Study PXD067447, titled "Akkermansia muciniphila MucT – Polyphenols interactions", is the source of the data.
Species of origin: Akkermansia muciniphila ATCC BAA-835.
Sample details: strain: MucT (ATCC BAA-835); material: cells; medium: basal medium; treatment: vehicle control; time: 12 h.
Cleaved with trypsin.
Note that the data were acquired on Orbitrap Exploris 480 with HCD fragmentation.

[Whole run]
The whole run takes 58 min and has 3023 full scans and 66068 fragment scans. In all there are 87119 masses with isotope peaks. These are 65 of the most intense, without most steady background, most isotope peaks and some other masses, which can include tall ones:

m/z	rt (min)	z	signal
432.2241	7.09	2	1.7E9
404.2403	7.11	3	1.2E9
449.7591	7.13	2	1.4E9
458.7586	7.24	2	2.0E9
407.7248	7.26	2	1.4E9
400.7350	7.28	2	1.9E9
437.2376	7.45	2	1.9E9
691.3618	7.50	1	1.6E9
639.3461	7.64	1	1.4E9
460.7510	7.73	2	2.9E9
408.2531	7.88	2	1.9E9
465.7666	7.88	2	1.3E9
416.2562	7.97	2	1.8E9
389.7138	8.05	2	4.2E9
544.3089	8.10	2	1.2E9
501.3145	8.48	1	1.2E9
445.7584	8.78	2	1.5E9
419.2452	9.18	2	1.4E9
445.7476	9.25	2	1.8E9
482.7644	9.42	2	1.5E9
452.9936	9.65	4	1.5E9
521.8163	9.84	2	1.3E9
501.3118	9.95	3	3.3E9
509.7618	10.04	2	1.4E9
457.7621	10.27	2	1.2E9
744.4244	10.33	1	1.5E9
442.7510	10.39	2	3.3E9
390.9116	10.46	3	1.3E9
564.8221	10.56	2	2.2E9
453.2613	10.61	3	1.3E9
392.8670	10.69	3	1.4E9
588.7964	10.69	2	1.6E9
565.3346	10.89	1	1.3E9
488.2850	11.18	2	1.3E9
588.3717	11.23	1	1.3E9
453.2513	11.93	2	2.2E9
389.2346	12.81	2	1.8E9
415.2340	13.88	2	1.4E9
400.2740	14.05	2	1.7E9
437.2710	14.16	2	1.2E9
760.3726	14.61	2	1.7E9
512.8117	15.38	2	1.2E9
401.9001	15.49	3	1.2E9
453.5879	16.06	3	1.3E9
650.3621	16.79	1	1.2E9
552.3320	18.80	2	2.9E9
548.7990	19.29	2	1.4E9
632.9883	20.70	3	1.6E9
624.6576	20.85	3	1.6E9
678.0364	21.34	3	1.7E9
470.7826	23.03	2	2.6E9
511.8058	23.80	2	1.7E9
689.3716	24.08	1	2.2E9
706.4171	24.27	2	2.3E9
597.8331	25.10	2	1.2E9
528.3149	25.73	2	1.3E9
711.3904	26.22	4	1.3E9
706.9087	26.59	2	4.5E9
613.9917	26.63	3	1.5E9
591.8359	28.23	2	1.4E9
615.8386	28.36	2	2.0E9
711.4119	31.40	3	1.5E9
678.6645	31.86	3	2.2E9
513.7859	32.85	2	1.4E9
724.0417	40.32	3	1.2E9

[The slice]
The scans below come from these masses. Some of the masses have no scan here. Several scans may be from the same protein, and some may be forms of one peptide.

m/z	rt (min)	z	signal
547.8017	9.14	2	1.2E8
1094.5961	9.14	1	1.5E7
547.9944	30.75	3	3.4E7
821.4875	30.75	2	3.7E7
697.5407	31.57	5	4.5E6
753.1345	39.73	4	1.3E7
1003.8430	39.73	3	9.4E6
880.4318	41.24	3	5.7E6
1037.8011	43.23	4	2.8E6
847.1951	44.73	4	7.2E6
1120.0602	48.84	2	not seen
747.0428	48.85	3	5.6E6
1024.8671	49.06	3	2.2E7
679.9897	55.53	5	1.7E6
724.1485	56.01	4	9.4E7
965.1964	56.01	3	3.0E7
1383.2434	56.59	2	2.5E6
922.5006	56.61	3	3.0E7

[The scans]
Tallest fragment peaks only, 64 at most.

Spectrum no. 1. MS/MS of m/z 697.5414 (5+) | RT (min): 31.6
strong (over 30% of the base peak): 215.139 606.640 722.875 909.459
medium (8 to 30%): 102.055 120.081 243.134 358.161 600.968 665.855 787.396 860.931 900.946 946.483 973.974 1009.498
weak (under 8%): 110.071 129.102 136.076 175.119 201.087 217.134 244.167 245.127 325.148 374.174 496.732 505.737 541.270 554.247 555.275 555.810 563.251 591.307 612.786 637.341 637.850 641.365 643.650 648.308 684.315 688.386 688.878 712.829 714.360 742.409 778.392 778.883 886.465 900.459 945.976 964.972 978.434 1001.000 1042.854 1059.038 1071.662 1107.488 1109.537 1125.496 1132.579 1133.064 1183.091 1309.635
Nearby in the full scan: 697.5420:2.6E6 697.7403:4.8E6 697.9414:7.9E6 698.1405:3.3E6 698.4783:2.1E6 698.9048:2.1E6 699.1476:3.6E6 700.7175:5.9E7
Labelled peaks:
y1 175.119
y10^2 555.810
y11^2 637.341
y12^2 665.855
y13^2 722.875
y14^2 787.396
y15^2 860.931
y16^2 909.459
y16^3 606.640
y17^2 973.974
y18^2 1009.498
y19^2 1059.038
y21^2 1183.091
y28^3 1042.854
b2 243.134
b3 358.161
b12^2 684.315
y13-17^2 714.360
y14-18^2 778.392
y14-17^2 778.883
y16-18^2 900.459
y16-17^2 900.946
y17-18^2 964.972
a2 215.139
internal-AE 201.087
internal-PF-28 217.134
internal-PF 245.127
internal-EPF 374.174
E immonium 102.055
H immonium 110.071
F immonium 120.081
Y immonium 136.076
Likeliest peptide: IEDPNDANHLTFVAEPFENGYGHTLGNSLRR - high
From: DNA-directed RNA polymerase subunit alpha (rpoA, B2UL53)

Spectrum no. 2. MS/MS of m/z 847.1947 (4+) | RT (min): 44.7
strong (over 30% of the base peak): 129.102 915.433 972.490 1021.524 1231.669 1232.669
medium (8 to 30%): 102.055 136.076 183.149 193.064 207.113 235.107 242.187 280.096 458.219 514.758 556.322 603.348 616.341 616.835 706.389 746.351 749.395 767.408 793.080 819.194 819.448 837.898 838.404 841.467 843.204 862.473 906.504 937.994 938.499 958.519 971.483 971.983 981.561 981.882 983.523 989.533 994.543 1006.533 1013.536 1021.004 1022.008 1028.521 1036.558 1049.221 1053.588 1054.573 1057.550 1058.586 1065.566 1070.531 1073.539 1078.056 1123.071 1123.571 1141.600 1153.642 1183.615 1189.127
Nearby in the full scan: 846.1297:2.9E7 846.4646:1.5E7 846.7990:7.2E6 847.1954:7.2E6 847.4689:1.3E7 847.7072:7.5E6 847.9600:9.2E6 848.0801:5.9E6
Labelled peaks:
y6 706.389
y8 906.504
y9 1021.524
y11 1231.669
y11^2 616.341
b16^2 837.898
b19^2 971.483
b20^2 1021.004
a2 129.102
E immonium 102.055
b16^2 13C 838.404
b19^2 13C 971.983
b19^2 13C2 972.490
y11 13C 1232.669
Likeliest peptide: VGRGFATGDENKVPDMPIGVIPIDSIFSPVTR picked at isotope +1 - very low or VGR[+0.9840]GFATGDENKVPDMPIGVIPIDSIFSPVTR - very low or VGRGFATGDEN[+0.9840]KVPDMPIGVIPIDSIFSPVTR - very low
From: DNA-directed RNA polymerase subunit alpha (rpoA, B2UL53), if the peptide is right

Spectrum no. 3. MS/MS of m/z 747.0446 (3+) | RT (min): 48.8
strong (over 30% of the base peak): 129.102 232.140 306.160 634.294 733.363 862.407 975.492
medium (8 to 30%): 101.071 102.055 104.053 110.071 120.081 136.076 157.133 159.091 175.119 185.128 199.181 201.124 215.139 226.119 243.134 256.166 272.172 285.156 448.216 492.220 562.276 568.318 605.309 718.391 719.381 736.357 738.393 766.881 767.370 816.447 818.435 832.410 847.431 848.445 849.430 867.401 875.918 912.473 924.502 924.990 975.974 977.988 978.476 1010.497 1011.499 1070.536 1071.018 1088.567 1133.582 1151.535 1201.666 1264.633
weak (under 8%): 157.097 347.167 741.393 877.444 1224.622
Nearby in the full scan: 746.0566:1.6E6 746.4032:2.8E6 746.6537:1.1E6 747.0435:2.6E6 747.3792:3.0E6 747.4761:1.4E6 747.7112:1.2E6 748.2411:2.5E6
Labelled peaks:
y1 175.119
y2 232.140
y3 347.167
y4 448.216
y5 634.294
y6 733.363
y7 862.407
y8 975.492
y9 1088.567
y10 1201.666
y15^2 912.473
y16^2 977.988
y18^2 1070.536
b2 157.097
b3 285.156
b10 1151.535
b11 1264.633
a2 129.102
internal-LE-28 215.139
internal-LE 243.134
Q immonium 101.071
E immonium 102.055
M immonium 104.053
Y immonium 136.076
W immonium 159.091
Likeliest peptide: VGQMTDYDKLILEVWTDGR - high
From: DNA-directed RNA polymerase subunit alpha (rpoA, B2UL53)

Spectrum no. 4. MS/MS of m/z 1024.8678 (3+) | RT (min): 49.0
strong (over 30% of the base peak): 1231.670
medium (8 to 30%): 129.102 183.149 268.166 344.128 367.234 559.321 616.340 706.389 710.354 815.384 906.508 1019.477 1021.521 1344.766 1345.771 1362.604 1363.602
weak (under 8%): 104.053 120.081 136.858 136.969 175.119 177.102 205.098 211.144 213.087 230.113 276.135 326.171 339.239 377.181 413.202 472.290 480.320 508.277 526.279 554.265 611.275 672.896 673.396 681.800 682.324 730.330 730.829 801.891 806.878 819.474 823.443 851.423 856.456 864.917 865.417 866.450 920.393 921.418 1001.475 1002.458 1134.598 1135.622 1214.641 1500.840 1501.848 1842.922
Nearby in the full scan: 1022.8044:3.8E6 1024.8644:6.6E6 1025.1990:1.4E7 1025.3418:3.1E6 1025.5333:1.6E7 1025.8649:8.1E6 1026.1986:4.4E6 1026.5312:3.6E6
Labelled peaks:
y1 175.119
y4 472.290
y5 559.321
y6 706.389
y7 819.474
y8 906.508
y9 1021.521
y11 1231.670
y11^2 616.340
y12 1344.766
y14 1500.840
b2 205.098
b3 276.135
b4 377.181
b10 1019.477
b13 1362.604
b13^2 681.800
b14^2 730.330
b16^2 815.384
b17^2 864.917
y11-17 1214.641
b10-18 1001.475
b10-17 1002.458
b16-17^2 806.878
a2 177.102
internal-PI-28 183.149
internal-PI 211.144
internal-PD 213.087
internal-ATG 230.113
internal-PIG 268.166
internal-PID 326.171
internal-PDM 344.128
internal-PIGV 367.234
internal-PIDS 413.202
internal-PIGVI 480.320
internal-PDMPI 554.265
M immonium 104.053
F immonium 120.081
b14^2 13C 730.829
b17^2 13C 865.417
y12 13C 1345.771
b13 13C 1363.602
y14 13C 1501.848
Likeliest peptide: GFATGDENKVPDMPIGVIPIDSIFSPVTR - high
From: DNA-directed RNA polymerase subunit alpha (rpoA, B2UL53)

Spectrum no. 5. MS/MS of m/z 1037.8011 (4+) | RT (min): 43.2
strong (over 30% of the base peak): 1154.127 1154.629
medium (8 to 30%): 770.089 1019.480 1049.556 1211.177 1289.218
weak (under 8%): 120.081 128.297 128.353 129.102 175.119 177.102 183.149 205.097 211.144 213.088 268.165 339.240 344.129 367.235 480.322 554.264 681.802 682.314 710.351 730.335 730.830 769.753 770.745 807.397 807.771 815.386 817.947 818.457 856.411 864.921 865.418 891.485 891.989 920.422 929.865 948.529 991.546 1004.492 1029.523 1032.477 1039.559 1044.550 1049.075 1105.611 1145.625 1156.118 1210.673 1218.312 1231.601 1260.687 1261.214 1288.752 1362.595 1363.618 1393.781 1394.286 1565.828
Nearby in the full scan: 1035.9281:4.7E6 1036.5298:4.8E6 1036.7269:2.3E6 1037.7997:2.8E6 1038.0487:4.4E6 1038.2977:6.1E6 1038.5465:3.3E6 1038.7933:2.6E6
Relative to scan 4, the neutral mass is about 1075.59 Da heavier. Recurring here: scan 4's b2, b10, b13, b13^2, b14^2, b16^2, b17^2 and y1. Moved by the same mass, divided by the ion's charge: that scan's y11^2 to 1154.127 (y20^2 here).
Labelled peaks:
y1 175.119
y14^2 817.947
y15^2 891.485
y17^2 991.546
y18^2 1049.075
y19^2 1105.611
y20^2 1154.127
y20^3 769.753
y21^2 1210.673
y25^2 1393.781
b2 205.097
b9 920.422
b10 1019.480
b13 1362.595
b13^2 681.802
b14^2 730.335
b16^2 815.386
b17^2 864.921
y20-17^2 1145.625
b17-17^2 856.411
a2 177.102
internal-PIG 268.165
internal-PDM 344.129
internal-PIGV 367.235
internal-PIGVI 480.322
internal-PDMPI 554.264
F immonium 120.081
b14^2 13C 730.830
y20^3 13C 770.089
y15^2 13C 891.989
y20^2 13C 1154.629
y21^2 13C 1211.177
y25^2 13C 1394.286
Likeliest peptide: GFATGDENKVPDMPIGVIPIDSIFSPVTRVKYSVQNTR - fairly high
From: DNA-directed RNA polymerase subunit alpha (rpoA, B2UL53)

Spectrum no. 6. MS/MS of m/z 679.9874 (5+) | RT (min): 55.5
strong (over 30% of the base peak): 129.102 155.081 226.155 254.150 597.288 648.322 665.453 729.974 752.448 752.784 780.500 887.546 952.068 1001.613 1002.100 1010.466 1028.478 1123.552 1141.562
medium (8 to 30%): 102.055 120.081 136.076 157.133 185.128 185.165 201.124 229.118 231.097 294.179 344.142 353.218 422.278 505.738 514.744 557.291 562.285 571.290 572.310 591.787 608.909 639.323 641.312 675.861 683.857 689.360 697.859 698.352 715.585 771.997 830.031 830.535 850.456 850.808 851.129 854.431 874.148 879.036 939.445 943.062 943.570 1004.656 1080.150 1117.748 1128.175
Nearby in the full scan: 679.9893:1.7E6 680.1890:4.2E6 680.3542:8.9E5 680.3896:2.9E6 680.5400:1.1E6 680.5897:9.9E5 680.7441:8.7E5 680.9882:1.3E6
Labelled peaks:
y2 294.179
y3 422.278
y8 1004.656
y9 1117.748
y10^2 608.909
y11^2 665.453
y12^2 729.974
y13^2 780.500
y14^2 830.031
y15^2 887.546
y16^2 952.068
y17^2 1001.613
y20^2 1128.175
y20^3 752.448
b2 185.128
b10 1028.478
b10^2 514.744
b11 1141.562
b11^2 571.290
b13^2 648.322
b14^2 697.859
y1-18 129.102
y15-17^2 879.036
y16-18^2 943.062
b10-18 1010.466
b10-18^2 505.738
b11-18 1123.552
b11-18^2 562.285
b13-18^2 639.323
a2 157.133
internal-PG 155.081
internal-SL 201.124
internal-VE 229.118
internal-TE 231.097
internal-PGV 254.150
internal-PGVV 353.218
internal-PGVVED 597.288
E immonium 102.055
F immonium 120.081
y20^3 13C 752.784
y14^2 13C 830.535
y16-18^2 13C 943.570
Likeliest peptide: IAGAQHEFSSLPGVVEDVTEIVLNLKKVKFK - high
From: DNA-directed RNA polymerase subunit alpha (rpoA, B2UL53)

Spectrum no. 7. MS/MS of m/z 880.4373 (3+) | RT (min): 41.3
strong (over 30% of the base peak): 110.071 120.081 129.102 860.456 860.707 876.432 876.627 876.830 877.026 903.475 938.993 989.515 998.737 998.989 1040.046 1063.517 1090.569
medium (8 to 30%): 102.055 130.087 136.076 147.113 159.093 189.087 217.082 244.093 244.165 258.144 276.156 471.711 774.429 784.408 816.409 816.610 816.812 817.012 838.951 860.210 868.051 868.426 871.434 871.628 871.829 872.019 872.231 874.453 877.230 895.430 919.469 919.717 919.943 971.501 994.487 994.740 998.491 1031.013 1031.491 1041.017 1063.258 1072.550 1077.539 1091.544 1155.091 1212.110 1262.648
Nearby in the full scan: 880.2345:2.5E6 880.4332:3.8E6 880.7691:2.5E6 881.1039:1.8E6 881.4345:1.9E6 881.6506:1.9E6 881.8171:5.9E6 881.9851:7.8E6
Labelled peaks:
y14^2 774.429
y15^2 838.951
y16^2 903.475
y17^2 938.993
y18^2 989.515
y19^2 1040.046
y20^2 1090.569
y21^2 1155.091
y22^2 1212.110
b2 217.082
a2 189.087
E immonium 102.055
F immonium 120.081
Likeliest peptide: SENETTTAEETAVTTLARFEVPSR - fairly high
From: DNA-directed RNA polymerase subunit alpha (rpoA, B2UL53)

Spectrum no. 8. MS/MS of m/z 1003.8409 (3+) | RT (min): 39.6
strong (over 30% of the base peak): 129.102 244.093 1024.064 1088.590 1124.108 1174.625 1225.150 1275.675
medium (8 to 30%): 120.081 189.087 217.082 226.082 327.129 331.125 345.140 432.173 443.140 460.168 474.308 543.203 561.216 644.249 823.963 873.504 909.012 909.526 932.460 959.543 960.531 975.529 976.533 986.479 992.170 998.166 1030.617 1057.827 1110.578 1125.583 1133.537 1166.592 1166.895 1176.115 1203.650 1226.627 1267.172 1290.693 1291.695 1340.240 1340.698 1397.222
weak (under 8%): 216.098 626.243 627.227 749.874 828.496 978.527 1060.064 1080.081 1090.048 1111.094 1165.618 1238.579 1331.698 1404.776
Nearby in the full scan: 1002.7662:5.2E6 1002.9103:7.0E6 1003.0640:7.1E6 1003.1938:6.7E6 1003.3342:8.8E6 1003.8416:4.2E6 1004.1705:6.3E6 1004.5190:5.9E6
Compared with scan 7, the neutral mass is about 370.21 Da heavier. The peaks in common include scan 7's b2. Moved by the same mass, divided by the ion's charge: scan 7's y14^2 to 959.543 (y17^2 here), y15^2 to 1024.064 (y18^2 here), y16^2 to 1088.590 (y19^2 here), y17^2 to 1124.108 (y20^2 here), y18^2 to 1174.625 (y21^2 here).
Labelled peaks:
y7 828.496
y14^2 823.963
y15^2 873.504
y16^2 909.012
y17^2 959.543
y18^2 1024.064
y19^2 1088.590
y20^2 1124.108
y21^2 1174.625
y22^2 1225.150
y23^2 1275.675
y25^2 1397.222
b2 217.082
b3 331.125
b4 460.168
b5 561.216
y1-18 129.102
y19-17^2 1080.081
y21-18^2 1165.618
y23-17^2 1267.172
y24-17^2 1331.698
b4-17 443.140
b5-18 543.203
b6-18 644.249
a2 189.087
a4 432.173
p-17^3 998.166
internal-EN-28 216.098
internal-EN-18 226.082
internal-EN 244.093
internal-NET-18 327.129
internal-NET 345.140
F immonium 120.081
Likeliest peptide: SENETTTAEETAVTTLARFEVPSRLEK - high
From: DNA-directed RNA polymerase subunit alpha (rpoA, B2UL53)

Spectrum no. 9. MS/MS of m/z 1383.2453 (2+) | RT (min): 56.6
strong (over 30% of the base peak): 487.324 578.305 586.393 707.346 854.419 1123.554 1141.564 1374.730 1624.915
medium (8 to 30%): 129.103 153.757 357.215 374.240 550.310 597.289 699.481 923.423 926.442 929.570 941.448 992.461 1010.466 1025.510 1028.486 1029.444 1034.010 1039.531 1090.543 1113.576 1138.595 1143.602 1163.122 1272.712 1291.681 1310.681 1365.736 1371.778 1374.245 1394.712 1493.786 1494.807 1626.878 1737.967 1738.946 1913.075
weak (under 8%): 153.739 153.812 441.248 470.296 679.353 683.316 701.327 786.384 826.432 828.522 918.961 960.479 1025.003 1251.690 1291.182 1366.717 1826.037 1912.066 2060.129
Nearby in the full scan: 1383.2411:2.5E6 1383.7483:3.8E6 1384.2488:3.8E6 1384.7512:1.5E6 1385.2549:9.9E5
Compared with scan 6, the neutral mass is about 630.42 Da lighter. The peaks in common include scan 6's b10 and b11. Shifted by that mass: that scan's y8 to 374.240 (y3 here), y9 to 487.324 (y4 here).
Labelled peaks:
y3 374.240
y4 487.324
y5 586.393
y6 699.481
y7 828.522
y8 929.570
y11 1272.712
y12 1371.778
y15 1624.915
y18 1912.066
y21^2 1163.122
y24^2 1291.182
b5 441.248
b6 578.305
b7 707.346
b8 854.419
b9 941.448
b10 1028.486
b11 1141.564
b14 1394.712
b15 1493.786
b18^2 918.961
b20^2 1034.010
b21^2 1090.543
y1-18 129.103
y3-17 357.215
y4-17 470.296
b10-18 1010.466
b11-18 1123.554
b19-18^2 960.479
b20-18^2 1025.003
a6 550.310
a7 679.353
a11 1113.576
a14 1366.717
p-18^2 1374.245
p-17^2 1374.730
internal-PGVVED 597.289
b20-18^2 13C 1025.510
y24^2 13C 1291.681
y18 13C 1913.075
Likeliest peptide: IAGAQHEFSSLPGVVEDVTEIVLNLK - high
From: DNA-directed RNA polymerase subunit alpha (rpoA, B2UL53)

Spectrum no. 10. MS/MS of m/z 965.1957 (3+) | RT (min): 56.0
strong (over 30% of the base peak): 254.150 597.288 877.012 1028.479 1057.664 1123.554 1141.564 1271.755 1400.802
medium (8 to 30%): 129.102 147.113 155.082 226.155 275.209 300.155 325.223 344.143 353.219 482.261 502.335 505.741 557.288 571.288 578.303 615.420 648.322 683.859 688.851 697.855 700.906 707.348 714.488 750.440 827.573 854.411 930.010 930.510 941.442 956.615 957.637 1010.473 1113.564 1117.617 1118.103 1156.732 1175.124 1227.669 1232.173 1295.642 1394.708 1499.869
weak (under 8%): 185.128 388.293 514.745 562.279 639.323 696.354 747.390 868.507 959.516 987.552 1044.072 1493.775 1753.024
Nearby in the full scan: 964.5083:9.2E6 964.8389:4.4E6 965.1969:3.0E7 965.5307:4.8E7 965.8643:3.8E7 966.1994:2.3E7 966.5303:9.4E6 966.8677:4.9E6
Compared with scan 9, the neutral mass is about 128.09 Da heavier. The peaks in common include that scan's b6, b7, b8, b9, b10, b11, b14 and b15. Moved by the same mass: that scan's y3 to 502.335 (y4 here), y4 to 615.420 (y5 here), y5 to 714.488 (y6 here), y6 to 827.573 (y7 here), y7 to 956.615 (y8 here).
Labelled peaks:
y1 147.113
y2 275.209
y3 388.293
y4 502.335
y5 615.420
y6 714.488
y7 827.573
y8 956.615
y9 1057.664
y10 1156.732
y11 1271.755
y12 1400.802
y12^2 700.906
y13 1499.869
y13^2 750.440
y16 1753.024
y16^2 877.012
b2 185.128
b6 578.303
b7 707.348
b8 854.411
b9 941.442
b10 1028.479
b10^2 514.745
b11 1141.564
b11^2 571.288
b13 1295.642
b13^2 648.322
b14 1394.708
b14^2 697.855
b15 1493.775
b15^2 747.390
y1-18 129.102
b10-18 1010.473
b10-18^2 505.741
b11-18 1123.554
b11-18^2 562.279
b13-18^2 639.323
b14-18^2 688.851
a11 1113.564
p-17^3 959.516
internal-PG 155.082
internal-PGV 254.150
internal-VED 344.143
internal-PGVV 353.219
internal-PGVVE 482.261
internal-PGVVED 597.288
Likeliest peptide: IAGAQHEFSSLPGVVEDVTEIVLNLKK - high
From: DNA-directed RNA polymerase subunit alpha (rpoA, B2UL53)

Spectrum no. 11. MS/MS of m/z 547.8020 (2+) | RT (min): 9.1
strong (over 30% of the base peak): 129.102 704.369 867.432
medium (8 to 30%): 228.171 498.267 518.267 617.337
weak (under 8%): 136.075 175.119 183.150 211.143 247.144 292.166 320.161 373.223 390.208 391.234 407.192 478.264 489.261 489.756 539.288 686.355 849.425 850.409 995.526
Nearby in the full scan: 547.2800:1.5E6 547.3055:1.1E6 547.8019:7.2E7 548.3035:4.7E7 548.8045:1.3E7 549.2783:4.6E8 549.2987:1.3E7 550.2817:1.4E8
Labelled peaks:
y1 175.119
y3 390.208
y4 518.267
y5 617.337
y6 704.369
y7 867.432
y8 995.526
y8^2 498.267
b2 228.171
b3 391.234
b4 478.264
y6-18 686.355
y7-18 849.425
y7-17 850.409
y8-18^2 489.261
y8-17^2 489.756
b2-17 211.143
b3-18 373.223
p-17^2 539.288
internal-KY 292.166
Y immonium 136.075
Likeliest peptide: VKYSVQNTR - high
From: DNA-directed RNA polymerase subunit alpha (rpoA, B2UL53)

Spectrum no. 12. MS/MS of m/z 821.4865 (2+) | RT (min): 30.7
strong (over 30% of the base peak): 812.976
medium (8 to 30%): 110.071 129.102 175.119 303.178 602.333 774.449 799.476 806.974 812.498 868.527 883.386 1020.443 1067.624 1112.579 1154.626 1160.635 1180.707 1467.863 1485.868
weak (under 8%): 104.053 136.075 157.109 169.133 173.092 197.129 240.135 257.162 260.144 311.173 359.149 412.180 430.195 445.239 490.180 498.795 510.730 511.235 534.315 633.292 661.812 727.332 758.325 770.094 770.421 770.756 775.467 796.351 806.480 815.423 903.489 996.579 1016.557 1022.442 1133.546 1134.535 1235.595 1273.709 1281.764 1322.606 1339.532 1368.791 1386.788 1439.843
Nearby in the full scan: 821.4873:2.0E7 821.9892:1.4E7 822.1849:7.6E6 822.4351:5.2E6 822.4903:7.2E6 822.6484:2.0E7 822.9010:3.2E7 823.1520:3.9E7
Labelled peaks:
y1 175.119
y8 774.449
y9 903.489
y12 1160.635
y13 1273.709
y14 1386.788
y15 1485.868
b8 868.527
b10 996.579
b10^2 498.795
b11 1067.624
b11^2 534.315
b12 1180.707
b13 1281.764
b14 1368.791
b15 1467.863
y1-18 157.109
y2-17 257.162
y4-17 445.239
p-17^2 812.976
Likeliest peptide: RVLLGSLEGAAITSVR - high
From: DNA-directed RNA polymerase subunit alpha (rpoA, B2UL53)

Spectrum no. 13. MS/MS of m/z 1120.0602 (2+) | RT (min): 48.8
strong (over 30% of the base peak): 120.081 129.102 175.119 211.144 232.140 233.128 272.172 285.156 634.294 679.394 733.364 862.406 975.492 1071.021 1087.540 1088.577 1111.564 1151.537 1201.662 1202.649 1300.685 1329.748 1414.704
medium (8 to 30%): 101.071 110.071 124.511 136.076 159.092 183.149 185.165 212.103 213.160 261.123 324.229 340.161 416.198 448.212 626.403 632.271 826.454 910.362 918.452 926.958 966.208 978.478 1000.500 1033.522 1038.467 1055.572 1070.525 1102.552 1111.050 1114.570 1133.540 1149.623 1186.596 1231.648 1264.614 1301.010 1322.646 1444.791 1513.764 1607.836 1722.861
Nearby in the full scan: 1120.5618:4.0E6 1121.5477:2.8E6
Same neutral mass as scan 3, in a different charge state and at about the same time. The peaks in common include scan 3's y4, y5, y6, y7, y8, y9, y10 and y18^2.
Labelled peaks:
y1 175.119
y2 232.140
y4 448.212
y5 634.294
y6 733.364
y7 862.406
y8 975.492
y9 1088.577
y10 1201.662
y11 1329.748
y12 1444.791
y13 1607.836
y14 1722.861
y18^2 1070.525
b3 285.156
b4 416.198
b6 632.271
b8 910.362
b9 1038.467
b10 1151.537
b11 1264.614
b10-18 1133.540
a2 129.102
p-18^2 1111.050
Q immonium 101.071
Y immonium 136.076
W immonium 159.092
y18^2 13C 1071.021
Likeliest peptide: VGQMTDYDKLILEVWTDGR - high
From: DNA-directed RNA polymerase subunit alpha (rpoA, B2UL53)

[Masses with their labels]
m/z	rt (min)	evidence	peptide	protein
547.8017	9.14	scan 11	VKYSVQNTR	rpoA
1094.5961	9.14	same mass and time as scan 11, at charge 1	VKYSVQNTR	rpoA
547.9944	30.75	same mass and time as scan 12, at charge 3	RVLLGSLEGAAITSVR	rpoA
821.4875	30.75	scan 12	RVLLGSLEGAAITSVR	rpoA
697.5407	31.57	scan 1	IEDPNDANHLTFVAEPFENGYGHTLGNSLRR	rpoA
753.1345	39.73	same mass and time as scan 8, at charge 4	SENETTTAEETAVTTLARFEVPSRLEK	rpoA
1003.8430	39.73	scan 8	SENETTTAEETAVTTLARFEVPSRLEK	rpoA
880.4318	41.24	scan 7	SENETTTAEETAVTTLARFEVPSR	rpoA
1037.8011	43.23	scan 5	GFATGDENKVPDMPIGVIPIDSIFSPVTRVKYSVQNTR	rpoA
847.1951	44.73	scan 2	VGRGFATGDENKVPDMPIGVIPIDSIFSPVTR picked at isotope +1 (only a guess)	rpoA, if the peptide is right
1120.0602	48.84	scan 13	VGQMTDYDKLILEVWTDGR	rpoA
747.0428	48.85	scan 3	VGQMTDYDKLILEVWTDGR	rpoA
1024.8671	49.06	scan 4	GFATGDENKVPDMPIGVIPIDSIFSPVTR	rpoA
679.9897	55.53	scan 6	IAGAQHEFSSLPGVVEDVTEIVLNLKKVKFK	rpoA
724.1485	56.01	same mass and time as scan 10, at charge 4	IAGAQHEFSSLPGVVEDVTEIVLNLKK	rpoA
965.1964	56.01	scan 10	IAGAQHEFSSLPGVVEDVTEIVLNLKK	rpoA
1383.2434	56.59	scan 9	IAGAQHEFSSLPGVVEDVTEIVLNLK	rpoA
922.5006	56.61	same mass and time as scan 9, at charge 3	IAGAQHEFSSLPGVVEDVTEIVLNLK	rpoA

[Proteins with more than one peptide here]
- Scans 1, 3, 4, 5, 6, 7, 8, 9, 10, 11, 12 and 13: 11 peptides of DNA-directed RNA polymerase subunit alpha (rpoA, B2UL53). These scans cover residues 2-105 and 164-220 of its 374 residues. Scan 2 may belong here too.